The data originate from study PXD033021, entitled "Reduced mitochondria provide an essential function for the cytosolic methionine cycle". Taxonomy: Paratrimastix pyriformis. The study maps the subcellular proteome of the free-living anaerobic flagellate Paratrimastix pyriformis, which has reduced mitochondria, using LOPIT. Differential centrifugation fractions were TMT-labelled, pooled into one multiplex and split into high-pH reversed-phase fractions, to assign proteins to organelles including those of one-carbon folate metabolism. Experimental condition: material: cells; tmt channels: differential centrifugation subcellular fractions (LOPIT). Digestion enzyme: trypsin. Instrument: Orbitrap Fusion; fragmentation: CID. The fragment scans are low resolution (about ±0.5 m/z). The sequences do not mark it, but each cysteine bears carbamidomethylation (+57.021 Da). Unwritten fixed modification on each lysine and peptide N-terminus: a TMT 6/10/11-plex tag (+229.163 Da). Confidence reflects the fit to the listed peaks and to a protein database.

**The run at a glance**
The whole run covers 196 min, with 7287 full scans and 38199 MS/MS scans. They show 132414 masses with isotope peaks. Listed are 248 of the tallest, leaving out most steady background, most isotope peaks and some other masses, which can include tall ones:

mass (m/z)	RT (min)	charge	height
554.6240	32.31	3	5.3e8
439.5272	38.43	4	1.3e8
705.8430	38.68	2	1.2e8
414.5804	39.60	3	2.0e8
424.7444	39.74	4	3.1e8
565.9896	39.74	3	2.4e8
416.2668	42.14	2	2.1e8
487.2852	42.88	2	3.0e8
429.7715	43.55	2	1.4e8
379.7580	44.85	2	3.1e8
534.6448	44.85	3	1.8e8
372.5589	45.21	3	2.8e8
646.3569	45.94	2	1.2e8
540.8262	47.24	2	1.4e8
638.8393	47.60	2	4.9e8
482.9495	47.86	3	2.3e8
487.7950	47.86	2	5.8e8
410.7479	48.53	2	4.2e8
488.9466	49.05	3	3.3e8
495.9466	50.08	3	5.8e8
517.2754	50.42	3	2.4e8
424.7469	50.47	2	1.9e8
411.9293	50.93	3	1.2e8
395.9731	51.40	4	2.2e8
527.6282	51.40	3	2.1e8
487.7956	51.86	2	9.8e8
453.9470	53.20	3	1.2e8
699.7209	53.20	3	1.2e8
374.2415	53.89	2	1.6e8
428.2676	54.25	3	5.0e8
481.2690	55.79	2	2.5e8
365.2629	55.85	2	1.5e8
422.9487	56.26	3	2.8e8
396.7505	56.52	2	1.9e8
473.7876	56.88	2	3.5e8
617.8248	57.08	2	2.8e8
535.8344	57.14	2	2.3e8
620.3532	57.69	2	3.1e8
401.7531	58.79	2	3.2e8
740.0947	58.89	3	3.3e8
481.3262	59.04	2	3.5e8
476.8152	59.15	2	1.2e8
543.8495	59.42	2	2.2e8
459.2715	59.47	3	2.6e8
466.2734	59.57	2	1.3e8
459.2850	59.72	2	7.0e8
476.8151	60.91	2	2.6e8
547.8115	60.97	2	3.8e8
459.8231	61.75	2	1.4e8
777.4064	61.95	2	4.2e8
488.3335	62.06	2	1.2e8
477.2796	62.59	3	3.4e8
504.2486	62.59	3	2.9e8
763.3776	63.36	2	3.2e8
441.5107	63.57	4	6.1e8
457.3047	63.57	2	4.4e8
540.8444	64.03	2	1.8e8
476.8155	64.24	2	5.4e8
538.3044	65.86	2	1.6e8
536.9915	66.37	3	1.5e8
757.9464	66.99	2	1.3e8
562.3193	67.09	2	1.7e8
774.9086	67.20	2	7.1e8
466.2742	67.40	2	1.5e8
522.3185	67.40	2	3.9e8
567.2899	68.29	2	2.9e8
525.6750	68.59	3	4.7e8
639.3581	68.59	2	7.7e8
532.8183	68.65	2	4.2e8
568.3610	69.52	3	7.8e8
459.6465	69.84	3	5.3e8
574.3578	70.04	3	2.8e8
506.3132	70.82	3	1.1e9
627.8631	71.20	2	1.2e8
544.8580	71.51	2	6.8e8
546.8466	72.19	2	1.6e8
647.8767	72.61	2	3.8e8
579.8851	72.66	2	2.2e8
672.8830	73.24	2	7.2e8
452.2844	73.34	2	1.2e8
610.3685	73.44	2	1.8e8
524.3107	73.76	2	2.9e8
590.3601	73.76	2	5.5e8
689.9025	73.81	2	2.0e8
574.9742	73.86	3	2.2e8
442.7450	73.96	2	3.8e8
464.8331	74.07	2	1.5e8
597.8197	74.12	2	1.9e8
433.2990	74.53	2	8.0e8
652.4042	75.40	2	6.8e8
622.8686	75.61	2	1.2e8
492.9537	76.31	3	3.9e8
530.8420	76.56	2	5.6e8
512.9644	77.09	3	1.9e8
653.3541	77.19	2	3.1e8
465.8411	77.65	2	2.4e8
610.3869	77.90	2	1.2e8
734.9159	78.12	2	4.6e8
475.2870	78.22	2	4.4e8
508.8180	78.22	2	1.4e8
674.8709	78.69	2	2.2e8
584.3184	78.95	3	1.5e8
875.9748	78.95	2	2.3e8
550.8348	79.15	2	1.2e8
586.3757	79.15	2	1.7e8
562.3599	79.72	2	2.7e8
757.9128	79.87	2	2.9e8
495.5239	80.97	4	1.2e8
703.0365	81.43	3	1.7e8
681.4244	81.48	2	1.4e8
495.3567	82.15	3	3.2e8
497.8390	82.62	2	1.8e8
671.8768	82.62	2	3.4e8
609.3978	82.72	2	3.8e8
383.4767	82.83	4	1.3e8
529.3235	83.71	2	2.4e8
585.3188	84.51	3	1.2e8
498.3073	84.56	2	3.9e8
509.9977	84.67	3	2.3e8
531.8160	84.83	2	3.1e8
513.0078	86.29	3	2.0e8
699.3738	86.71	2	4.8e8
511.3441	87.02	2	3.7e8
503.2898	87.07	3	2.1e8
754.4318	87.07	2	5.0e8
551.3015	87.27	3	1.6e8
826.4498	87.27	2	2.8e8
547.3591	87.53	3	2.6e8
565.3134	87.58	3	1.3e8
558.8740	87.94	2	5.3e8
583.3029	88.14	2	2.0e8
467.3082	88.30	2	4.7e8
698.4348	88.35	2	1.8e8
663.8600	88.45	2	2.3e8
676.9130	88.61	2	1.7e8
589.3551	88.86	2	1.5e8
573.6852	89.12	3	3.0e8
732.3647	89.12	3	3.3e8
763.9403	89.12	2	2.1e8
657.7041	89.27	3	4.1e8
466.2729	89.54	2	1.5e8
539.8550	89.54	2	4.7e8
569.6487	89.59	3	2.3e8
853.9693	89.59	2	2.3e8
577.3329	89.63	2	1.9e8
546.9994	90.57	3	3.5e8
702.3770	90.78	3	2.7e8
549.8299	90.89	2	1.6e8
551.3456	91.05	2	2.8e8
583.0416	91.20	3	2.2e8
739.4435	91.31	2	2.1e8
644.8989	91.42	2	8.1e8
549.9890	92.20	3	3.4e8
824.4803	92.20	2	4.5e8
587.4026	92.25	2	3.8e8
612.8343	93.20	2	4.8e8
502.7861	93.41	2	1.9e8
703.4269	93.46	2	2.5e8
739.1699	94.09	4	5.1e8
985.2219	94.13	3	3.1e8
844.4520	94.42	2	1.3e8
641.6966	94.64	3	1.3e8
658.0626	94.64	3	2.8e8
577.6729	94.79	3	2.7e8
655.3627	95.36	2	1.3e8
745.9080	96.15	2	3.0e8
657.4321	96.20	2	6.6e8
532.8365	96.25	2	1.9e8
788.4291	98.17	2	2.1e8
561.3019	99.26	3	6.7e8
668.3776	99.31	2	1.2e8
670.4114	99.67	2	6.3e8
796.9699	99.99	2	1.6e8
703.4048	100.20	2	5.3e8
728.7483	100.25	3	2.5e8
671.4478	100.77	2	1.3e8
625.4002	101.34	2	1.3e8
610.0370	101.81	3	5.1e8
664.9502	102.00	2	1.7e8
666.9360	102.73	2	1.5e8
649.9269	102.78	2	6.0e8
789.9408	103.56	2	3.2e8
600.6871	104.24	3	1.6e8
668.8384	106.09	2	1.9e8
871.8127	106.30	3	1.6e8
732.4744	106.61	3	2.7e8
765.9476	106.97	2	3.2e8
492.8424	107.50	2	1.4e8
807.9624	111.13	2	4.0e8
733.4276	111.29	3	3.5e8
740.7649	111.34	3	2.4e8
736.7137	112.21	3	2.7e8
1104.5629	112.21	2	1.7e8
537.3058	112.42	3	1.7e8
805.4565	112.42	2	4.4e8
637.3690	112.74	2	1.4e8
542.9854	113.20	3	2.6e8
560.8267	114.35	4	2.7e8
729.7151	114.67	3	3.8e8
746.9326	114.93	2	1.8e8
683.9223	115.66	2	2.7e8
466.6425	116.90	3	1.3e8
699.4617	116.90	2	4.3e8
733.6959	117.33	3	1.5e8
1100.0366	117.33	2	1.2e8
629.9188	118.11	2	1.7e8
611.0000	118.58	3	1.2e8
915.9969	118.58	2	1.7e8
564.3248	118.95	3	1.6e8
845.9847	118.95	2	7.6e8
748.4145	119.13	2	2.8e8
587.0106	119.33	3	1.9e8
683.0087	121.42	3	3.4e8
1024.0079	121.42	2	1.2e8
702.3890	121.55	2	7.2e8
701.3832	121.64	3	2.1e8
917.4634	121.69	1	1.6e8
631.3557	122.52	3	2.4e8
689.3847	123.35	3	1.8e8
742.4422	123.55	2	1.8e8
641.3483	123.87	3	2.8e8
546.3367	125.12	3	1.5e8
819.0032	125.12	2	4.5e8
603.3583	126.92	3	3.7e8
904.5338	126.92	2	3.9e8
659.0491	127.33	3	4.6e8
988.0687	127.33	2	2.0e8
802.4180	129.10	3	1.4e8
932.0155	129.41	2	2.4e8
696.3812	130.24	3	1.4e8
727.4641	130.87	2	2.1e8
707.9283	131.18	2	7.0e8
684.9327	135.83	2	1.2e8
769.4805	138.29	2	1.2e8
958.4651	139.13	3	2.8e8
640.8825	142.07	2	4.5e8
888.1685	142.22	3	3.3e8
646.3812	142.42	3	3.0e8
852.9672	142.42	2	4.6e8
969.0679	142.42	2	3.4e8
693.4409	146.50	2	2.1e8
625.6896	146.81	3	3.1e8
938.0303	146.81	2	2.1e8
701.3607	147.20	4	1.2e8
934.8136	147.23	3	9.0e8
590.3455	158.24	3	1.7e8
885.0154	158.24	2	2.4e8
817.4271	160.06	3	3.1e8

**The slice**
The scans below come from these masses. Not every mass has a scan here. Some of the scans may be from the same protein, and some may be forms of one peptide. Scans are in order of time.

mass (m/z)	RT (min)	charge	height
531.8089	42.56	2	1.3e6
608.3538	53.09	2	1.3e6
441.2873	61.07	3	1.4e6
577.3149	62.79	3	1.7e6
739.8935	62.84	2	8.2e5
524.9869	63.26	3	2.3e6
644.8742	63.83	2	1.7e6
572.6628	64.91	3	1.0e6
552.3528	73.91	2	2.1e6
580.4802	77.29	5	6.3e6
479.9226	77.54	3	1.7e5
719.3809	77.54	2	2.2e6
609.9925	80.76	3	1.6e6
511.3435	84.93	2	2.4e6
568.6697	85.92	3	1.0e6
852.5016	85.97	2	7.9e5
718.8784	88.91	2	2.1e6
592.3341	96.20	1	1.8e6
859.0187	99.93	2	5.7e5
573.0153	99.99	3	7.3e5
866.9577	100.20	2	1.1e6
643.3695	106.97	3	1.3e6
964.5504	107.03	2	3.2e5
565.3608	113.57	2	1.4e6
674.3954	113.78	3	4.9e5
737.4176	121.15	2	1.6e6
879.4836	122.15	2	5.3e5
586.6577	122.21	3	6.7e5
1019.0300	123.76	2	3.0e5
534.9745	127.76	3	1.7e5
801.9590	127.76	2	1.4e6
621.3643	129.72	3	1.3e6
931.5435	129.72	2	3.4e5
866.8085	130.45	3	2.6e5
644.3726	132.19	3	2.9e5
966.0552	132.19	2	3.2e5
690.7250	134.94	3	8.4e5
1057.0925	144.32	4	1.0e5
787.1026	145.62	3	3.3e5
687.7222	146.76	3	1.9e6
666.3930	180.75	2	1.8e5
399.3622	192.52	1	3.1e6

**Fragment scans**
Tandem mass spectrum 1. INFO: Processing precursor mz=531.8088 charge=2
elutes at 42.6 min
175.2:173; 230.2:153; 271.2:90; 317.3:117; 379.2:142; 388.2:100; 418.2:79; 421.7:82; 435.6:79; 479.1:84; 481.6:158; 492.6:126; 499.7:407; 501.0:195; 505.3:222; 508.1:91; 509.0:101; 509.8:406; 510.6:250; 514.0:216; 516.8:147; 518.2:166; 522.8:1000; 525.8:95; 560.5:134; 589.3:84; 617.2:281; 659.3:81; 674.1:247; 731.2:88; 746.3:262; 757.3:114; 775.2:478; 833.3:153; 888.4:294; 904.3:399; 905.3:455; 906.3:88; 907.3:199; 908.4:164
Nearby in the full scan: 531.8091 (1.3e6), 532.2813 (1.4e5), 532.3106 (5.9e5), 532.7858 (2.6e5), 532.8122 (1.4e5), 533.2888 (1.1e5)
Proposed peptide: SSGGVGTLR
Conf.: very strong, 99%
Fragment assignments: 175.2 y1, 317.3 b1, 518.2 b4, 522.8 precursor-H2O++, 617.2 b5, 659.3 y7, 674.1 b6, 746.3 y8, 757.3 b7-H2O, 775.2 b7, 888.4 b8

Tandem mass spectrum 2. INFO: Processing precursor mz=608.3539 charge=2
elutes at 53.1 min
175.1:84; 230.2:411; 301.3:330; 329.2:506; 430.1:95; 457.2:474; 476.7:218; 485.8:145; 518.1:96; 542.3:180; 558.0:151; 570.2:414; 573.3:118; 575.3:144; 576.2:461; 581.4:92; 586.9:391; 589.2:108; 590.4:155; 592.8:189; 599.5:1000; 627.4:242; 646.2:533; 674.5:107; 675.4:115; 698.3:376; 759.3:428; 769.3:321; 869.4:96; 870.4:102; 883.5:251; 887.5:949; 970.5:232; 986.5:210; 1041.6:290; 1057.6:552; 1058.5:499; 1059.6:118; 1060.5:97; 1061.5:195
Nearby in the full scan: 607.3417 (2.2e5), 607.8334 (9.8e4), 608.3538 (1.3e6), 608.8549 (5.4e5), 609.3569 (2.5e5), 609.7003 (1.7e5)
Proposed peptide: VQLGAANSAR
Conf.: very strong, 99%
Fragment assignments: 175.1 y1, 301.3 a1, 329.2 b1, 430.1 y4-NH3, 457.2 b2, 518.1 y5, 542.3 a3, 570.2 b3, 589.2 y6, 599.5 precursor-H2O++, 627.4 b4, 646.2 y7, 698.3 b5, 759.3 y8, 769.3 b6, 869.4 y9-H2O, 870.4 y9-NH3, 883.5 b7, 887.5 y9, 970.5 b8, 1041.6 b9

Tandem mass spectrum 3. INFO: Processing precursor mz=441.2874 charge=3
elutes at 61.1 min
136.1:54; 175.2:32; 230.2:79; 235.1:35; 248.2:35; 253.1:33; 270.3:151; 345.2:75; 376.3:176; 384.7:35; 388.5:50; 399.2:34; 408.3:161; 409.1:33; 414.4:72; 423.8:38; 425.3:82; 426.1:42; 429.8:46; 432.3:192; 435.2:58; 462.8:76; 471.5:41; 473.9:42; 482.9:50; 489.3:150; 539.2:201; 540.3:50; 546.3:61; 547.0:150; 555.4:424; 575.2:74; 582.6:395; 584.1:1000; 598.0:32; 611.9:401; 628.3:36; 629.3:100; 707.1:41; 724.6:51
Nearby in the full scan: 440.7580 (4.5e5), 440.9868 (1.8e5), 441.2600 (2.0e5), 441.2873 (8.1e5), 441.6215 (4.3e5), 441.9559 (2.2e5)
Proposed peptide: not identified

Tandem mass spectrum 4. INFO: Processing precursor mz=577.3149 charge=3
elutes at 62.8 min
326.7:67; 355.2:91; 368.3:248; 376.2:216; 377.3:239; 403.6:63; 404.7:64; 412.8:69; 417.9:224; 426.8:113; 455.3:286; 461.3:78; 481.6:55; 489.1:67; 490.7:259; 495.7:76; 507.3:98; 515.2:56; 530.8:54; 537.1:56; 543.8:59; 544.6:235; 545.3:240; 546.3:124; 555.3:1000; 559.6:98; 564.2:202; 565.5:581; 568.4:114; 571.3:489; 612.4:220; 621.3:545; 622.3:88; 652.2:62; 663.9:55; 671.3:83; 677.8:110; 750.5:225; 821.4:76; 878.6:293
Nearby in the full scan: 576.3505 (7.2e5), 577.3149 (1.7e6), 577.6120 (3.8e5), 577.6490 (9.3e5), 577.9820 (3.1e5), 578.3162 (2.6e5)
Proposed peptide: LGDHTVGAEGGMK
Conf.: very strong, 99%
Fragment assignments: 326.7 b4++, 376.2 y1, 377.3 b5++, 417.9 b6-H2O++, 426.8 b6++, 455.3 b7++, 490.7 b8++, 507.3 y2, 515.2 b3, 530.8 y9-H2O++, 555.3 b9++, 564.2 y3, 571.3 precursor-H2O+++, 612.4 b11++, 621.3 y4, 622.3 y4 isotope, 652.2 b4, 677.8 b12++, 750.5 y5, 821.4 y6

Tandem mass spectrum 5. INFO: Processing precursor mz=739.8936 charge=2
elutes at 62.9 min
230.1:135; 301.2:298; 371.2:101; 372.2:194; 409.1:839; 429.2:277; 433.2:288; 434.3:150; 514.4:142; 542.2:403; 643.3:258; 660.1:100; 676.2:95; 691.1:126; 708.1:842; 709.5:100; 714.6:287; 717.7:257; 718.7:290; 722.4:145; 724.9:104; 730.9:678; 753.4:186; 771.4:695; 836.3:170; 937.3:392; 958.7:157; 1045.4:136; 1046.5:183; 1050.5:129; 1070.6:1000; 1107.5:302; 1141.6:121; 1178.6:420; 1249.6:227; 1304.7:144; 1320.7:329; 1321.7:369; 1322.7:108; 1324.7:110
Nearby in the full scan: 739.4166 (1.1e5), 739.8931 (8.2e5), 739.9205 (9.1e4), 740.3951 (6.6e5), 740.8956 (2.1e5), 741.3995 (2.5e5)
Proposed peptide: AAGLTQPSDAYR
Conf.: very strong, 99%
Fragment assignments: 301.2 b1, 372.2 b2, 409.1 y3, 429.2 b3, 542.2 b4, 643.3 b5, 708.1 y6, 730.9 precursor-H2O++, 753.4 b6-H2O, 771.4 b6, 836.3 y7, 937.3 y8, 1050.5 y9, 1070.6 b9, 1107.5 y10, 1141.6 b10, 1178.6 y11, 1304.7 b11

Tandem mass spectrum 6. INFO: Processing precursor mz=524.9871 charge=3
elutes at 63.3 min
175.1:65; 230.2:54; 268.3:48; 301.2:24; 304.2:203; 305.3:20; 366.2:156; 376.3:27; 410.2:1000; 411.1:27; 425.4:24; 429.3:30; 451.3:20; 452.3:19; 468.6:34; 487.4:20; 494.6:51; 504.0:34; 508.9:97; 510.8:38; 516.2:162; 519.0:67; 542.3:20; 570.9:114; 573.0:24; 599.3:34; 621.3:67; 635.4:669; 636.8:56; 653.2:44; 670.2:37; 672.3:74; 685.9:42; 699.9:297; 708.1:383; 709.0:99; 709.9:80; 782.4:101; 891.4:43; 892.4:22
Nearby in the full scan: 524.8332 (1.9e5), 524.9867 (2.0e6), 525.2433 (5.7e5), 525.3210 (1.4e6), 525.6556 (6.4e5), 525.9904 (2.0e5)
Proposed peptide: AQLGALKEER
Conf.: very strong, 99%
Fragment assignments: 175.1 y1, 301.2 b1, 304.2 y2, 429.3 b2, 516.2 y7++, 542.3 b3, 570.9 b7++, 573.0 y8++, 599.3 b4, 635.4 b8++, 636.8 y9++, 670.2 b5, 699.9 b9++

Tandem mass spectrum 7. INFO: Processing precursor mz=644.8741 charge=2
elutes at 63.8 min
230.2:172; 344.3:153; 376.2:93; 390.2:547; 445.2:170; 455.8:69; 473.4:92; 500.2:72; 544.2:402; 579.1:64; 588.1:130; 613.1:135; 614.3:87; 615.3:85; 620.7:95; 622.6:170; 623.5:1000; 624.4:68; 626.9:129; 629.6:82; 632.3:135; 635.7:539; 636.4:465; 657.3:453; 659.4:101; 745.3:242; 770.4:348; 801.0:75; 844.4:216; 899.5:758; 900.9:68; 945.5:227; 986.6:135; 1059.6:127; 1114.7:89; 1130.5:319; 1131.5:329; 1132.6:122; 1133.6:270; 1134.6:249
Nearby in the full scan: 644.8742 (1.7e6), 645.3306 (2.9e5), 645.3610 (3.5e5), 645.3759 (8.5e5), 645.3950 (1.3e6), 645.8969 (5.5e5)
Proposed peptide: NTVLLESQR
Conf.: very strong, 99%
Fragment assignments: 344.3 b1, 390.2 y3, 445.2 b2, 473.4 y8++, 544.2 b3, 632.3 y5, 635.7 precursor-H2O++, 657.3 b4, 745.3 y6, 770.4 b5, 844.4 y7, 899.5 b6, 945.5 y8, 986.6 b7, 1114.7 b8

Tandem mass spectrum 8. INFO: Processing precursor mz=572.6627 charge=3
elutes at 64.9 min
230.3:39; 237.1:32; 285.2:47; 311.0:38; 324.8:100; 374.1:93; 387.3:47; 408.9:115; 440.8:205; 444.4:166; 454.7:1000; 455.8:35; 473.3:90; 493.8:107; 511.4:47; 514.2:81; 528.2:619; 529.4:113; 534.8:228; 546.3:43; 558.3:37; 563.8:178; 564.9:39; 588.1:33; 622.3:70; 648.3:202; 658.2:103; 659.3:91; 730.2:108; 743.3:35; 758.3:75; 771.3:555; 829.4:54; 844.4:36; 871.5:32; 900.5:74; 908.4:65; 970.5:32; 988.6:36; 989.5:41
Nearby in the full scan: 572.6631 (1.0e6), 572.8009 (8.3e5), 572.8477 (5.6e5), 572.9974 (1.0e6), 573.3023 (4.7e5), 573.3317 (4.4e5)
Proposed peptide: IPAHPAAVAADQAVR
Conf.: very strong, 99%
Fragment assignments: 237.1 y4++, 324.8 b4++, 408.9 b6++, 444.4 b7++, 473.3 y4, 493.8 b8++, 511.4 b3, 534.8 y11++, 588.1 y5, 622.3 b11++, 648.3 b4, 730.2 y7, 771.3 b14++, 829.4 y8, 900.5 y9

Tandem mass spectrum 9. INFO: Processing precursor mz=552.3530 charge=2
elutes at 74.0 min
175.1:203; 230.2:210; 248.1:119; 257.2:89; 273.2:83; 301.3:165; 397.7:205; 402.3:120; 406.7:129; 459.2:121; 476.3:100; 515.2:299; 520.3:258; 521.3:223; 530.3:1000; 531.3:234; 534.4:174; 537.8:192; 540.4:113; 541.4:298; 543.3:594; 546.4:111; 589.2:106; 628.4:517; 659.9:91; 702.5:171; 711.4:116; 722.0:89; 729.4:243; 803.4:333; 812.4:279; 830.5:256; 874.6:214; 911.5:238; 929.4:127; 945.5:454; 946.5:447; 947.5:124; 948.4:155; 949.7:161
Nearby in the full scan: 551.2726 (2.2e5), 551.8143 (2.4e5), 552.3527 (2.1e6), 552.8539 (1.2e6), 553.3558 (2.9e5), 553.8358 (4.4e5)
Proposed peptide: ATLITTVR
Conf.: very strong, 99%
Fragment assignments: 175.1 y1, 257.2 y2-NH3, 273.2 a1, 301.3 b1, 402.3 b2, 459.2 y4-NH3, 476.3 y4, 515.2 b3, 543.3 precursor-H2O++, 589.2 y5, 628.4 b4, 702.5 y6, 711.4 b5-H2O, 729.4 b5, 803.4 y7, 812.4 b6-H2O, 830.5 b6, 911.5 b7-H2O, 929.4 b7

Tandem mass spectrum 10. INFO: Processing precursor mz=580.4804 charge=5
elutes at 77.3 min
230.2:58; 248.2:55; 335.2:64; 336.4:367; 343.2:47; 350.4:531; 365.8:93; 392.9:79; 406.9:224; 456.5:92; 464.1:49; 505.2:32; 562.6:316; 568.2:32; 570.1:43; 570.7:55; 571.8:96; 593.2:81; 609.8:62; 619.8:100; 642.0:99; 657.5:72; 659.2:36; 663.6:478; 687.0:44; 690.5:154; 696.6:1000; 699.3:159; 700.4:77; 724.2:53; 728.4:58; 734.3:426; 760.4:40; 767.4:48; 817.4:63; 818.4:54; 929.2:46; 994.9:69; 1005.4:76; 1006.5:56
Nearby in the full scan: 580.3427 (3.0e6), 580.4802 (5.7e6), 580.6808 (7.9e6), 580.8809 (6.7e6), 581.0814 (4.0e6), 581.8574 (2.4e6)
Proposed peptide: not identified

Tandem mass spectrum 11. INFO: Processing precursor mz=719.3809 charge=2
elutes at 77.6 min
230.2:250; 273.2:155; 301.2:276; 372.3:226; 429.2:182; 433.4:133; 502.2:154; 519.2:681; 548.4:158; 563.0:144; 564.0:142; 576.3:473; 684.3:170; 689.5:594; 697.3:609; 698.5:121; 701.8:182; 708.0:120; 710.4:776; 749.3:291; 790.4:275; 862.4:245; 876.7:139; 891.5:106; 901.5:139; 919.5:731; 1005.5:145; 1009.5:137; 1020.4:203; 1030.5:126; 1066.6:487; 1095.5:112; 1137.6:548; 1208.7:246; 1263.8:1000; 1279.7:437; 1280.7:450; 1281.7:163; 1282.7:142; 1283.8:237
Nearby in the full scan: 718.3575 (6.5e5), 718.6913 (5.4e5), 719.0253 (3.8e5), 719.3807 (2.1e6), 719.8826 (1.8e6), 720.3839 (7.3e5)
Proposed peptide: AAGFLTETQDR
Conf.: very strong, 99%
Fragment assignments: 273.2 a1, 301.2 b1, 372.3 b2, 429.2 b3, 502.2 y4-NH3, 519.2 y4, 548.4 a4, 576.3 b4, 689.5 b5, 710.4 precursor-H2O++, 749.3 y6, 790.4 b6, 862.4 y7, 891.5 a7, 901.5 b7-H2O, 919.5 b7, 1009.5 y8, 1020.4 b8, 1066.6 y9, 1137.6 y10, 1263.8 b10

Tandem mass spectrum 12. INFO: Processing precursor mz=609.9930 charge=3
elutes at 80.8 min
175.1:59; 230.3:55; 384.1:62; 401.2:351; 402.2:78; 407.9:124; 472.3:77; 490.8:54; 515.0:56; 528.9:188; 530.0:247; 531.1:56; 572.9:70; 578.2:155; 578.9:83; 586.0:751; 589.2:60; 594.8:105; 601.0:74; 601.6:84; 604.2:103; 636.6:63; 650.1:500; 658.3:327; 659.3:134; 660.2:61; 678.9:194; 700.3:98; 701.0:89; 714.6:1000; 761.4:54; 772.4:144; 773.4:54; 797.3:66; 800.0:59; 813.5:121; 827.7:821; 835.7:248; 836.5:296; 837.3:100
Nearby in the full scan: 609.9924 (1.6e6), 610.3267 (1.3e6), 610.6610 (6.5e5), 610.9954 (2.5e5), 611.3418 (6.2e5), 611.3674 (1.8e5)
Proposed peptide: LEADRLEIEEPER
Conf.: very strong, 99%
Fragment assignments: 175.1 y1, 384.1 y3-NH3, 401.2 y3, 402.2 y3 isotope, 407.9 b5++, 472.3 b2, 528.9 b7++, 586.0 y9++, 604.2 precursor-H2O+++, 650.1 b9++, 658.3 b4, 659.3 y5, 660.2 y5 isotope, 678.9 y11++, 714.6 b10++, 772.4 y6, 773.4 y6 isotope, 827.7 b12++

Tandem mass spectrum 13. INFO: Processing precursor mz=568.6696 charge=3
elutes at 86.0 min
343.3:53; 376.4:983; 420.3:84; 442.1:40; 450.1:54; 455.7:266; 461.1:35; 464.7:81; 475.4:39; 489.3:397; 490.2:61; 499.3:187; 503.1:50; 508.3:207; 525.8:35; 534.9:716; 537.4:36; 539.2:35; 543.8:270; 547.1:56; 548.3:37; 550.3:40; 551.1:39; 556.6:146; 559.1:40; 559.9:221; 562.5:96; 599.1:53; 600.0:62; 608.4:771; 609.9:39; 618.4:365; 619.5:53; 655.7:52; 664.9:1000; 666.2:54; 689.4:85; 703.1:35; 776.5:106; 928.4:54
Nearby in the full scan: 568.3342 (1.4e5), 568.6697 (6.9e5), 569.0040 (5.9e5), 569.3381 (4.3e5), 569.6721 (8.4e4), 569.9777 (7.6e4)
Proposed peptide: LPATSASASAELK
Conf.: very strong, 99%
Fragment assignments: 343.3 b1, 376.4 y1, 420.3 b7-H2O++, 455.7 b8-H2O++, 464.7 b8++, 489.3 y2, 490.2 y2 isotope, 499.3 b9-H2O++, 508.3 b9++, 534.9 b10-H2O++, 543.8 b10++, 608.4 b11++, 618.4 y3, 619.5 y3 isotope, 664.9 b12++, 689.4 y4, 776.5 y5, 928.4 b8

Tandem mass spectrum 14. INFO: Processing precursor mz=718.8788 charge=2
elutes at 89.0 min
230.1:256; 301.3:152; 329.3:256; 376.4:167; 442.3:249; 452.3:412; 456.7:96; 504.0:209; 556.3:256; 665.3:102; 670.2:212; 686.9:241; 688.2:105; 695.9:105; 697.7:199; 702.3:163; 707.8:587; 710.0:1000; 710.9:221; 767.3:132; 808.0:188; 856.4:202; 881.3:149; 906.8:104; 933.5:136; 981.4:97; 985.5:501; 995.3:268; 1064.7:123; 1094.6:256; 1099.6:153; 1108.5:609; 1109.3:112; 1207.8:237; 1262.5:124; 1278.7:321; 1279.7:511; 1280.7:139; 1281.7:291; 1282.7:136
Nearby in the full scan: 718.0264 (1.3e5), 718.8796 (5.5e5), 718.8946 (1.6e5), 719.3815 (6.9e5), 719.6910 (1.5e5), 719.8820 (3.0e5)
Proposed peptide: VLNNWENYR
Conf.: very strong, 99%
Fragment assignments: 301.3 a1, 329.3 b1, 442.3 b2, 452.3 y3, 556.3 b3, 710.0 precursor-H2O++, 767.3 y5, 856.4 b5, 881.3 y6, 985.5 b6, 995.3 y7, 1099.6 b7, 1108.5 y8, 1262.5 b8

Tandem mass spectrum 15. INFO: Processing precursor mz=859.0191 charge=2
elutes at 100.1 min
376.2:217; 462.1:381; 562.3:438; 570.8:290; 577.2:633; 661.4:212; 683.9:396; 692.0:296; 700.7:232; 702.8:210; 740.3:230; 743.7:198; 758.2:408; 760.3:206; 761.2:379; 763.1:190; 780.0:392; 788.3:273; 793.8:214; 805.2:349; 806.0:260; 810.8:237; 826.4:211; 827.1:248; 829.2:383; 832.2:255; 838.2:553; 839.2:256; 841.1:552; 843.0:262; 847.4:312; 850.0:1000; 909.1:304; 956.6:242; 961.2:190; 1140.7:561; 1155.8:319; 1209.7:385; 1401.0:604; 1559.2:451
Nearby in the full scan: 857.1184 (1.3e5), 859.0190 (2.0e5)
Proposed peptide: SPYPSPVVVSVK
Conf.: very strong, 99%
Fragment assignments: 376.2 y1, 562.3 y3, 570.8 y9++, 577.2 b3, 661.4 y4, 692.0 y11-H2O++, 700.7 y11++, 760.3 y5, 761.2 b5, 850.0 precursor-H2O++, 956.6 y7, 1140.7 y9, 1155.8 b9, 1401.0 y11

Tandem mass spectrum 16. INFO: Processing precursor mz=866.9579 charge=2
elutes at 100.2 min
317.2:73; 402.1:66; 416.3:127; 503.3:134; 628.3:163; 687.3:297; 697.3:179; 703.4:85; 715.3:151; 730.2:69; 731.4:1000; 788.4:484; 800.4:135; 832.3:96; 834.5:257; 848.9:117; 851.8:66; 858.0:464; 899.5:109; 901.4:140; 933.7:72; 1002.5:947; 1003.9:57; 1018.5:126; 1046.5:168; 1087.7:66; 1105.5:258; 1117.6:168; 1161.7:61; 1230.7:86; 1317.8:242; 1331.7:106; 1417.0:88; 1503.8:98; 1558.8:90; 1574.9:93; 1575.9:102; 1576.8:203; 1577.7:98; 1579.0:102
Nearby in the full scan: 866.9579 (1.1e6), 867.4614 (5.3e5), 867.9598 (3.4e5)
Proposed peptide: SVSLDTWSPEQVR
Conf.: very strong, 99%
Fragment assignments: 317.2 b1, 402.1 y3, 416.3 b2, 503.3 b3, 628.3 y5, 697.3 y6-H2O, 703.4 a5, 715.3 y6, 731.4 b5, 858.0 precursor-H2O++, 901.4 y7, 1002.5 y8, 1018.5 b7, 1087.7 b8-H2O, 1105.5 b8, 1117.6 y9, 1230.7 y10, 1317.8 y11, 1331.7 b10, 1558.8 b12

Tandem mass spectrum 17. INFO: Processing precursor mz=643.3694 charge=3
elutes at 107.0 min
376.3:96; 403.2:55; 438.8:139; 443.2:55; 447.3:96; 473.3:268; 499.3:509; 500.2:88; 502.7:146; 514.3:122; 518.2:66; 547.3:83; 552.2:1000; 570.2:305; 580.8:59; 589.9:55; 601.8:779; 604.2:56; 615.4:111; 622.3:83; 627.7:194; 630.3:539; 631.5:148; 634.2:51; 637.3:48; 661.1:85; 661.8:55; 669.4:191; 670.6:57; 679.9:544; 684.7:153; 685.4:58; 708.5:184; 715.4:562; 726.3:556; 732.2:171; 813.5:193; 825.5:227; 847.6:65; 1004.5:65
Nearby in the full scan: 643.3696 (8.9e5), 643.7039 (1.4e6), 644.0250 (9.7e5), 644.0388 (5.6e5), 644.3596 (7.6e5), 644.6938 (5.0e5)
Proposed peptide: VSNQFAQVVGVAPGAVR
Conf.: strong, 90%
Fragment assignments: 438.8 b6++, 499.3 y5, 500.2 y5 isotope, 552.2 b8++ or y6-H2O, 570.2 y6, 601.8 b9++, 630.3 b10++, 669.4 y7, 670.6 y7 isotope, 679.9 b11++, 715.4 b12++, 726.3 y8, 825.5 y9, 1004.5 b7

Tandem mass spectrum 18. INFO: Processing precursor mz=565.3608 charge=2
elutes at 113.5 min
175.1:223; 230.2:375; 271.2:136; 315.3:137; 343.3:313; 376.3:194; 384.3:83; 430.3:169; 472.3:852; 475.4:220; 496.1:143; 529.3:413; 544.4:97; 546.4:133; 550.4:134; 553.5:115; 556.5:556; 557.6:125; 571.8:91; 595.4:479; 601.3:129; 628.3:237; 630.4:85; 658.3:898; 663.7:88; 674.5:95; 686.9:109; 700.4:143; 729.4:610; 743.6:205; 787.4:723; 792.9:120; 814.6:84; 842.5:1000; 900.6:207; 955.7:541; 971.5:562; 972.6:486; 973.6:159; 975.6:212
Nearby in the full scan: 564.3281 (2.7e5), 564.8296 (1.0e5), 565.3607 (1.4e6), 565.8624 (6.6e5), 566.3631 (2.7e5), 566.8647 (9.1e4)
Proposed peptide: LSVEALLR
Conf.: very strong, 99%
Fragment assignments: 175.1 y1, 271.2 y2-NH3, 315.3 a1, 343.3 b1, 384.3 y3-NH3, 430.3 b2, 472.3 y4, 529.3 b3, 556.5 precursor-H2O++, 601.3 y5, 630.4 a4, 658.3 b4, 700.4 y6, 729.4 b5, 787.4 y7, 842.5 b6, 955.7 b7

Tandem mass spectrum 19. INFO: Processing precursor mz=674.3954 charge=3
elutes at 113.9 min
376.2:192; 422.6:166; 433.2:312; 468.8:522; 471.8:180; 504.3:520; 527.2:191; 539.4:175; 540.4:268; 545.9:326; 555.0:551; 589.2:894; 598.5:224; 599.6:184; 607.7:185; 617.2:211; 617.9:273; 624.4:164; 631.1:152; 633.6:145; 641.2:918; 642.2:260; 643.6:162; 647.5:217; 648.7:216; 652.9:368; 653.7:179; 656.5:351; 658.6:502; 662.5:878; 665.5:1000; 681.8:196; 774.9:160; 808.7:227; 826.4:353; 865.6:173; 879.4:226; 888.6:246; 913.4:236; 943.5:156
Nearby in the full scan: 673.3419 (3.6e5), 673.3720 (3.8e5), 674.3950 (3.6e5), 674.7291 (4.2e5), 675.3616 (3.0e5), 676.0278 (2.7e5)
Proposed peptide: LLAPALGAATSGQPANLAR
Conf.: strong, 90%
Fragment assignments: 504.3 b9++, 527.2 b3 or y5-NH3, 545.9 b10-H2O++, 555.0 b10++, 598.5 b11++ or y13-H2O++, 607.7 y13++, 617.9 b12-H2O++, 624.4 b4, 641.2 y6, 642.2 y6 isotope, 808.7 b6, 826.4 y8, 865.6 b7, 879.4 b17-H2O++, 888.6 b17++, 913.4 y9

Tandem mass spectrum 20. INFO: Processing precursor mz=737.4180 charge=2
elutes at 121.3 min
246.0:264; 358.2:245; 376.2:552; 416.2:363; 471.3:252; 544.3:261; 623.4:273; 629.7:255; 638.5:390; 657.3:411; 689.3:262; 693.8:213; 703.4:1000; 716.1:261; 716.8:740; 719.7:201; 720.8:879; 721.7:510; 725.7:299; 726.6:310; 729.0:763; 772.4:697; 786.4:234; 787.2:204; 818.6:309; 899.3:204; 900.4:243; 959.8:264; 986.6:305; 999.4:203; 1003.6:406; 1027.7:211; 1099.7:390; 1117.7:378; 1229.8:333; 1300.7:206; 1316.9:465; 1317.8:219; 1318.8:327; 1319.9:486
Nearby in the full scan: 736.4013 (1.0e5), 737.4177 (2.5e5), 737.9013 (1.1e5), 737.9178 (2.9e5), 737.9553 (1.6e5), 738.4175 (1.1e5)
Proposed peptide: QLWEIVTEAR
Conf.: very strong, 99%
Fragment assignments: 246.0 y2, 358.2 b1, 471.3 b2, 657.3 b3, 786.4 b4, 899.3 b5, 1003.6 y8, 1099.7 b7

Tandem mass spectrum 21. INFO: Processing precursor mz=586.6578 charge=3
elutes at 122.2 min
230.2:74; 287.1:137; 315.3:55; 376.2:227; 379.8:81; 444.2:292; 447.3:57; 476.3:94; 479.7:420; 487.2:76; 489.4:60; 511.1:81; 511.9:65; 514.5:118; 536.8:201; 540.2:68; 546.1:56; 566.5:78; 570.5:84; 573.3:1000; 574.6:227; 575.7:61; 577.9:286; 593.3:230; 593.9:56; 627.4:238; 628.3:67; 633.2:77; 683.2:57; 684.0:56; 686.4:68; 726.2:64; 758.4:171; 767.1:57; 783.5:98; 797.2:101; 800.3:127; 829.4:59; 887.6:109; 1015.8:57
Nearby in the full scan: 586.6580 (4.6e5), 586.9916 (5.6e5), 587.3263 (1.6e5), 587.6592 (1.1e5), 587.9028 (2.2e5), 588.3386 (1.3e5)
Proposed peptide: VNAIMEANLPPGFR
Conf.: very strong, 99%
Fragment assignments: 287.1 y5++, 379.8 b5++, 444.2 b6++, 476.3 y4, 479.7 b7++, 536.8 b8++, 566.5 y10++, 573.3 y5, 593.3 b9++, 627.4 b4, 628.3 b4 isotope, 686.4 y6, 758.4 b5, 783.5 b13-H2O++, 800.3 y7, 887.6 b6

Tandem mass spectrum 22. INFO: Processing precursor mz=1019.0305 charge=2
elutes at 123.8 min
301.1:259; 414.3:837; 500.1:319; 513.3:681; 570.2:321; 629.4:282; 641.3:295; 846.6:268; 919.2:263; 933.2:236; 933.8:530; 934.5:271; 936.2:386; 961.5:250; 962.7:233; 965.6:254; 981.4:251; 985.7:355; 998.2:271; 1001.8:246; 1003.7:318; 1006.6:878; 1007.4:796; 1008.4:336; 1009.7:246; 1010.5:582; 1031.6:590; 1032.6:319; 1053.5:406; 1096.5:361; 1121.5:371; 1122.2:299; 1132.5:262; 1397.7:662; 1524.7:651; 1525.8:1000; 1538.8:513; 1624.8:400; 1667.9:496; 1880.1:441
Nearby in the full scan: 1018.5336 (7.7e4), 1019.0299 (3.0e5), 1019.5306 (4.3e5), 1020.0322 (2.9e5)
Proposed peptide: ALVGAFQDTFEEEPVR
Conf.: very strong, 99%
Fragment assignments: 301.1 b1, 414.3 b2, 500.1 y4, 513.3 b3, 570.2 b4, 629.4 y5, 641.3 b5, 1006.6 y8, 1009.7 precursor-H2O++, 1031.6 b8, 1032.6 b8 isotope, 1121.5 y9, 1132.5 b9, 1524.7 y13

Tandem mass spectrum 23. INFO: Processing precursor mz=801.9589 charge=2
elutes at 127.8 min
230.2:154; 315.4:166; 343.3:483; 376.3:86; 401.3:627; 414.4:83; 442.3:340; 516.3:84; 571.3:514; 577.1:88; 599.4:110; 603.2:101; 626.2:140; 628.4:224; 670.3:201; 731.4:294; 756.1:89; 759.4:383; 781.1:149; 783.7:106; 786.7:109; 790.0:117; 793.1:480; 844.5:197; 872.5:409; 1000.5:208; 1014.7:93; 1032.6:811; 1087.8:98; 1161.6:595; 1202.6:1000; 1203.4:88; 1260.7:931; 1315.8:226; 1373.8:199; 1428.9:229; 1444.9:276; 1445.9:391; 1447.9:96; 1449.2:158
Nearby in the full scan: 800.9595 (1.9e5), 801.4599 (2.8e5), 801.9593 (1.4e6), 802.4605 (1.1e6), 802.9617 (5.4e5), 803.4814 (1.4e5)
Proposed peptide: LVEGMLQSDILR
Conf.: very strong, 99%
Fragment assignments: 343.3 b1, 401.3 y3, 414.4 a2, 442.3 b2, 516.3 y4, 571.3 b3, 628.4 b4, 731.4 y6, 759.4 b5, 793.1 precursor-H2O++, 844.5 y7, 872.5 b6, 1000.5 b7, 1032.6 y9, 1161.6 y10, 1202.6 b9, 1260.7 y11, 1315.8 b10, 1428.9 b11

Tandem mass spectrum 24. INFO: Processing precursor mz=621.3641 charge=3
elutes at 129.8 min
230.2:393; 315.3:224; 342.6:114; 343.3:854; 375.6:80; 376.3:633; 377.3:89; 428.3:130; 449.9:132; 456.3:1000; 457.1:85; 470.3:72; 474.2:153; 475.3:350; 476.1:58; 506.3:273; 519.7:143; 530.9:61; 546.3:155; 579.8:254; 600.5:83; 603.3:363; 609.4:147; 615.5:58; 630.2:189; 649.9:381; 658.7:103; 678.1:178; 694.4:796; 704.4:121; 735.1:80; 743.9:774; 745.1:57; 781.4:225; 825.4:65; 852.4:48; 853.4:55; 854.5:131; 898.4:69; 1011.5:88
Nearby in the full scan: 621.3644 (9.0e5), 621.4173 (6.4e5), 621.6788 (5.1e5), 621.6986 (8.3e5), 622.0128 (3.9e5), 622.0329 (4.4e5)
Proposed peptide: AGSPDLGALFTGAVK
Conf.: very strong, 99%
Fragment assignments: 376.3 y1, 377.3 y1 isotope, 449.9 b8++, 475.3 y2, 476.1 y2 isotope, 506.3 b9++, 546.3 y3, 579.8 b10++, 603.3 y4, 615.5 precursor-H2O+++, 630.2 b11++, 649.9 b12-H2O++, 658.7 b12++, 694.4 b13++, 704.4 y5, 735.1 b14-H2O++, 743.9 b14++, 781.4 y14++, 898.4 b8, 1011.5 b9

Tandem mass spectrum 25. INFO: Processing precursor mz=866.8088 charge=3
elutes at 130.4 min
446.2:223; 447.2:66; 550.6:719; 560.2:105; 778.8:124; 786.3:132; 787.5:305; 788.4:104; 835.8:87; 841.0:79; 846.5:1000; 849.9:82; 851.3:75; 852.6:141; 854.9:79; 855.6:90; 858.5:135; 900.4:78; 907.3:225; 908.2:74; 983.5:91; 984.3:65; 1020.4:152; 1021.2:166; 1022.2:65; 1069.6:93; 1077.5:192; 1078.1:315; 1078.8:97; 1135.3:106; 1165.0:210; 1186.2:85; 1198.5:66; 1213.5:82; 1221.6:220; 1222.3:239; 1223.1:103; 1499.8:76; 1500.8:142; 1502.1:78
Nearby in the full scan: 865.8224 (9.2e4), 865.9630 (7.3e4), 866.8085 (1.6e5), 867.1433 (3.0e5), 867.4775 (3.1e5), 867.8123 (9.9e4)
Proposed peptide: TDNPEISATLIDVGRPFLSAPR
Conf.: weak, 60%
Fragment assignments: 446.2 b2, 447.2 b2 isotope, 550.6 y10++, 560.2 b3, 786.3 b5, 787.5 y7, 788.4 y7 isotope, 907.3 y17++, 983.5 y9-NH3, 984.3 y9-NH3 isotope, 1020.4 y19++, 1077.5 y20++, 1499.8 b12

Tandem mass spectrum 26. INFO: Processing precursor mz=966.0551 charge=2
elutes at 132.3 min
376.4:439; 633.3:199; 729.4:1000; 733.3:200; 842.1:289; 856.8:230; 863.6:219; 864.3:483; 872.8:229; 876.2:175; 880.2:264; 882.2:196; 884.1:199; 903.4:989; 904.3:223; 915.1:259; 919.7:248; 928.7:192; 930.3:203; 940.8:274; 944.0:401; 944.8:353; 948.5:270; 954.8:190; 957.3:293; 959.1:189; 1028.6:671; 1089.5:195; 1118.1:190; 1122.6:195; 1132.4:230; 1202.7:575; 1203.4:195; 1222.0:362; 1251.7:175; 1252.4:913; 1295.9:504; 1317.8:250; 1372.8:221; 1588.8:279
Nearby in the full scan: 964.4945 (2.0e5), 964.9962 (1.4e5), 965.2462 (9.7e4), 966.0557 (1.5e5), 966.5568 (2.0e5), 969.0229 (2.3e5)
Proposed peptide: LTGLDLADGSTVAVTLR
Conf.: strong, 90%
Fragment assignments: 729.4 b5, 903.4 y9, 904.3 y9 isotope, 957.3 precursor-H2O++, 1028.6 b8, 1089.5 y11, 1202.7 y12, 1317.8 y13, 1372.8 b12, 1588.8 y16

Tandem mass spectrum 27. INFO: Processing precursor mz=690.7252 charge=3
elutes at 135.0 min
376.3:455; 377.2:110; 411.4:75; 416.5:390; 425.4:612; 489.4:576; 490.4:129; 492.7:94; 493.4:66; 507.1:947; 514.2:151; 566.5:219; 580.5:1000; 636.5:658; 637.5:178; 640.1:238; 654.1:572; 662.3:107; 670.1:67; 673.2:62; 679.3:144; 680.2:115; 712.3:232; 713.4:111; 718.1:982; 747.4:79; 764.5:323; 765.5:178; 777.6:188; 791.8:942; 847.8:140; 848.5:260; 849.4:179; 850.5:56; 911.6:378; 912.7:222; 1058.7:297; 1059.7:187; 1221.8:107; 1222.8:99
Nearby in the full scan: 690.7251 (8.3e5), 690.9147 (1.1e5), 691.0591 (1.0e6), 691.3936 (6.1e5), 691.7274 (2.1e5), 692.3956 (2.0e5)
Proposed peptide: GLNPTHYFFQFLK
Conf.: very strong, 99%
Fragment assignments: 376.3 y1, 377.2 y1 isotope, 416.5 b6-H2O++, 425.4 b6++, 489.4 y2, 490.4 y2 isotope, 507.1 b7++, 514.2 b3, 580.5 b8++, 636.5 y3, 637.5 y3 isotope, 654.1 b9++, 712.3 b5, 713.4 b5 isotope, 718.1 b10++, 747.4 y4-NH3, 764.5 y4, 765.5 y4 isotope, 791.8 b11++, 847.8 b12++, 911.6 y5, 912.7 y5 isotope, 1058.7 y6, 1059.7 y6 isotope, 1221.8 y7, 1222.8 y7 isotope

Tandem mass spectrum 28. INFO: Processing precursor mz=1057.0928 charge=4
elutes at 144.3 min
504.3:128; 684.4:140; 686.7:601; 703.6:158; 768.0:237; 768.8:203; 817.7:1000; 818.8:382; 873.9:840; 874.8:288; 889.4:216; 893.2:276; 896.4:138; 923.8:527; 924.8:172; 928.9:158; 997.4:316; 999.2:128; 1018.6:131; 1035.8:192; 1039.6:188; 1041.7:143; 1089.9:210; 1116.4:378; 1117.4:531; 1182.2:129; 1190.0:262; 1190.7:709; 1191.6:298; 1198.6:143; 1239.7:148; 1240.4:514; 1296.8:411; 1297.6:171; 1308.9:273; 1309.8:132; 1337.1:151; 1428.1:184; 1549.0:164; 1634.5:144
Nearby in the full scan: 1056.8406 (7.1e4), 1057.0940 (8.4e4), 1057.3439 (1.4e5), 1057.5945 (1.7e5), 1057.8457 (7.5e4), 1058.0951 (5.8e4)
Proposed peptide: KLPMTQVDYVLVFPNKDPDYLDELAQQK at M+1
Conf.: strong, 85%
Fragment assignments: 504.3 y2, 686.7 b8++, 703.6 y4, 768.0 b9++, 817.7 b10++, 873.9 b11++, 893.2 b17+++, 923.8 b12++, 997.4 b13++, 1116.4 y15++, 1190.0 y16++, 1198.6 b25+++, 1239.7 y17++ or b7-NH3, 1549.0 y11

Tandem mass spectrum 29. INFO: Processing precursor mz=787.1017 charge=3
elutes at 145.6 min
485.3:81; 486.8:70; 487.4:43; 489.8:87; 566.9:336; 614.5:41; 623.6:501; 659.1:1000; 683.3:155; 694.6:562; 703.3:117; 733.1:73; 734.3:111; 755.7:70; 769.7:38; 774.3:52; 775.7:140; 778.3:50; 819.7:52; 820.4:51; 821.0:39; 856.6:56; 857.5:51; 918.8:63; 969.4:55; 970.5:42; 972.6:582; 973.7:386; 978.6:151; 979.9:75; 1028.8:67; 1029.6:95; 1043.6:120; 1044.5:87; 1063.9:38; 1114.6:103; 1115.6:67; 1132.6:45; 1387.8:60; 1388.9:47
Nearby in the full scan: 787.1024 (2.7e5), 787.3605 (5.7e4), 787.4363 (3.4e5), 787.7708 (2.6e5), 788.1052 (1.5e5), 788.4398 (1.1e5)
Proposed peptide: SAEPLELYIAAPTAGMIVGAR
Conf.: strong, 90%
Fragment assignments: 485.3 b7++, 486.8 y10++, 566.9 b8++, 623.6 b9++, 659.1 b10++, 694.6 b11++, 703.3 y7, 734.3 b12-H2O++, 856.6 b6, 969.4 b7, 972.6 y10, 973.7 y10 isotope, 1029.6 b18++, 1043.6 y11, 1044.5 y11 isotope, 1114.6 y12, 1115.6 y12 isotope, 1132.6 b8, 1387.8 b11, 1388.9 b11 isotope

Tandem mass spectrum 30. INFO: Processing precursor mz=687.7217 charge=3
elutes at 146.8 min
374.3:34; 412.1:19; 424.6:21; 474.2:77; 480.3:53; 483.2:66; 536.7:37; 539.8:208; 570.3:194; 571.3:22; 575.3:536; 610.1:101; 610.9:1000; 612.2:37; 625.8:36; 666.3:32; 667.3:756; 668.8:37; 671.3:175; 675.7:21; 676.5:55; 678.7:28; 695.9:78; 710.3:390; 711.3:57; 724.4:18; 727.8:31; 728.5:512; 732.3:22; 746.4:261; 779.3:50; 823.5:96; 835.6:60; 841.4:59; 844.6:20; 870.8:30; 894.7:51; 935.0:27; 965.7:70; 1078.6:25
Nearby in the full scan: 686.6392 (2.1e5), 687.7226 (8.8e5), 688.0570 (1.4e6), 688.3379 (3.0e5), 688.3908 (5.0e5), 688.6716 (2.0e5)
Proposed peptide: YDTAVSVLAALGTPVAQR
Conf.: strong, 90%
Fragment assignments: 374.3 y3, 480.3 a2, 539.8 y11-H2O++ or b8++, 570.3 y5, 571.3 y5 isotope, 575.3 b9++, 610.9 b10++, 667.3 b11++, 671.3 y6, 695.9 b12++, 710.3 y7-H2O, 728.5 y7, 746.4 b13++, 779.3 b5, 823.5 y8-H2O, 841.4 y8, 935.0 b17-H2O++

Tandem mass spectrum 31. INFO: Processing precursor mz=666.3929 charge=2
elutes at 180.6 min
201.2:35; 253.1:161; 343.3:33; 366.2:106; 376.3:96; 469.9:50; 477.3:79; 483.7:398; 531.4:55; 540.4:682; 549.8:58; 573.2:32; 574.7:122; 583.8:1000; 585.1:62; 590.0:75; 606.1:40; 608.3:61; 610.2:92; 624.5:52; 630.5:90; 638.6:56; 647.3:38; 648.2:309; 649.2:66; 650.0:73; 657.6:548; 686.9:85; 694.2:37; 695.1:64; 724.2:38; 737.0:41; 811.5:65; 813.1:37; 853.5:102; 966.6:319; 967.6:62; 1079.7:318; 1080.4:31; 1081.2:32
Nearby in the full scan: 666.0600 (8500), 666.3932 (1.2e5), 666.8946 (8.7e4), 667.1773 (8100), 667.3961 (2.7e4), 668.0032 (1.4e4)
Proposed peptide: LGPLNEILSF
Conf.: very strong, 99%
Fragment assignments: 253.1 y2, 343.3 b1, 366.2 y3, 608.3 y5, 610.2 b4, 657.6 precursor-H2O++, 853.5 b6, 966.6 b7, 967.6 b7 isotope, 1079.7 b8

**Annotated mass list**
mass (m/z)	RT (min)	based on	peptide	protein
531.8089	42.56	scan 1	SSGGVGTLR	DNA double-strand break repair Rad50 ATPase (A0ABQ8UKV2)
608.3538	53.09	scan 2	VQLGAANSAR	DNA double-strand break repair Rad50 ATPase (A0ABQ8UKV2)
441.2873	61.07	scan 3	no label	-
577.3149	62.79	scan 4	LGDHTVGAEGGMK	DNA double-strand break repair Rad50 ATPase (A0ABQ8UKV2)
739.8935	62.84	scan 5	AAGLTQPSDAYR	DNA double-strand break repair Rad50 ATPase (A0ABQ8UKV2)
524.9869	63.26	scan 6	AQLGALKEER	Transmembrane protein 16H (A0ABQ8UP45)
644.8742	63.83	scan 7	NTVLLESQR	DNA double-strand break repair Rad50 ATPase (A0ABQ8UKV2)
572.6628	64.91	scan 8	IPAHPAAVAADQAVR	DNA double-strand break repair Rad50 ATPase (A0ABQ8UKV2)
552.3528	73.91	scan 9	ATLITTVR	DNA double-strand break repair Rad50 ATPase (A0ABQ8UKV2)
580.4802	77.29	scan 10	no label	-
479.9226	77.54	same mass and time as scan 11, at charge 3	AAGFLTETQDR	DNA double-strand break repair Rad50 ATPase (A0ABQ8UKV2)
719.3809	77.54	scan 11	AAGFLTETQDR	DNA double-strand break repair Rad50 ATPase (A0ABQ8UKV2)
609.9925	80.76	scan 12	LEADRLEIEEPER	DNA double-strand break repair Rad50 ATPase (A0ABQ8UKV2)
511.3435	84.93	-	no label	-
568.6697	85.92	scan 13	LPATSASASAELK	DNA double-strand break repair Rad50 ATPase (A0ABQ8UKV2)
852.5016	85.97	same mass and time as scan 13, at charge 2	LPATSASASAELK	DNA double-strand break repair Rad50 ATPase (A0ABQ8UKV2)
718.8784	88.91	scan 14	VLNNWENYR	Transmembrane protein 16H (A0ABQ8UP45)
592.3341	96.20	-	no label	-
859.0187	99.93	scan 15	SPYPSPVVVSVK	DNA double-strand break repair Rad50 ATPase (A0ABQ8UKV2)
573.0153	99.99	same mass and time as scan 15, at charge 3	SPYPSPVVVSVK	DNA double-strand break repair Rad50 ATPase (A0ABQ8UKV2)
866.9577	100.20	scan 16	SVSLDTWSPEQVR	ARF GTPase activator (A0ABQ8UN43)
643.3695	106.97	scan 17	VSNQFAQVVGVAPGAVR	DNA double-strand break repair Rad50 ATPase (A0ABQ8UKV2)
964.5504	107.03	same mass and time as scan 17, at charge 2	VSNQFAQVVGVAPGAVR	DNA double-strand break repair Rad50 ATPase (A0ABQ8UKV2)
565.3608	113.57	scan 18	LSVEALLR	DNA double-strand break repair Rad50 ATPase (A0ABQ8UKV2)
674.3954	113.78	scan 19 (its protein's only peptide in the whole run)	LLAPALGAATSGQPANLAR	Uncharacterized protein (A0ABQ8UIL5) (rests on one peptide)
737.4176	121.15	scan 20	QLWEIVTEAR	Transmembrane protein 16H (A0ABQ8UP45)
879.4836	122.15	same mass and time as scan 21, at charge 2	VNAIMEANLPPGFR	ARF GTPase activator (A0ABQ8UN43)
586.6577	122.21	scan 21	VNAIMEANLPPGFR	ARF GTPase activator (A0ABQ8UN43)
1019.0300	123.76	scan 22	ALVGAFQDTFEEEPVR	DNA double-strand break repair Rad50 ATPase (A0ABQ8UKV2)
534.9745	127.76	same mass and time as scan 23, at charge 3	LVEGMLQSDILR	DNA double-strand break repair Rad50 ATPase (A0ABQ8UKV2)
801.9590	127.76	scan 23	LVEGMLQSDILR	DNA double-strand break repair Rad50 ATPase (A0ABQ8UKV2)
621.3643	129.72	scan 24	AGSPDLGALFTGAVK	DNA double-strand break repair Rad50 ATPase (A0ABQ8UKV2)
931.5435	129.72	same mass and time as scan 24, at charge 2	AGSPDLGALFTGAVK	DNA double-strand break repair Rad50 ATPase (A0ABQ8UKV2)
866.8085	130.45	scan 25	TDNPEISATLIDVGRPFLSAPR (uncertain)	DNA double-strand break repair Rad50 ATPase (A0ABQ8UKV2), if the peptide is right
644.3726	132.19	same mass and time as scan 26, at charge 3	LTGLDLADGSTVAVTLR	DNA double-strand break repair Rad50 ATPase (A0ABQ8UKV2)
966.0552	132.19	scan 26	LTGLDLADGSTVAVTLR	DNA double-strand break repair Rad50 ATPase (A0ABQ8UKV2)
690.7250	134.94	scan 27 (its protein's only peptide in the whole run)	GLNPTHYFFQFLK	Autophagy-related protein 3 (A0ABQ8UVC1) (rests on one peptide)
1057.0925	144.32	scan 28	KLPMTQVDYVLVFPNKDPDYLDELAQQK at M+1	Transmembrane protein 16H (A0ABQ8UP45)
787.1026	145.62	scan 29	SAEPLELYIAAPTAGMIVGAR	DNA double-strand break repair Rad50 ATPase (A0ABQ8UKV2)
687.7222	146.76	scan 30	YDTAVSVLAALGTPVAQR	DNA double-strand break repair Rad50 ATPase (A0ABQ8UKV2)
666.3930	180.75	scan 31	LGPLNEILSF	DNA double-strand break repair Rad50 ATPase (A0ABQ8UKV2)
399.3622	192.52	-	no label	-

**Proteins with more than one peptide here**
- Scans 1, 2, 4, 5, 7, 8, 9, 11, 12, 13, 15, 17, 18, 22, 23, 24, 26, 29, 30 and 31: 20 peptides of DNA double-strand break repair Rad50 ATPase (PAPYR_5885, A0ABQ8UKV2). These scans cover residues 1086-1093, 1185-1202, 1574-1589, 1621-1635, 1684-1693, 1729-1740, 1835-1847, 2319-2331, 2751-2765, 2799-2809, 3229-3236, 5455-5471, 5875-5886, 6549-6558, 6846-6854, 7429-7440, 8274-8286, 9132-9140, 10201-10221 and 10579-10595 of its 12595 residues. Scan 25 may belong here too.
- Scans 6, 14, 20 and 28: 4 peptides of Transmembrane protein 16H (PAPYR_3240, A0ABQ8UP45). These scans cover residues 154-163, 205-214, 217-244 and 658-666 of its 1027 residues.
- Scans 16 and 21: 2 peptides of ARF GTPase activator (PAPYR_3241, A0ABQ8UN43). These scans cover residues 65-77 and 87-100 of its 251 residues.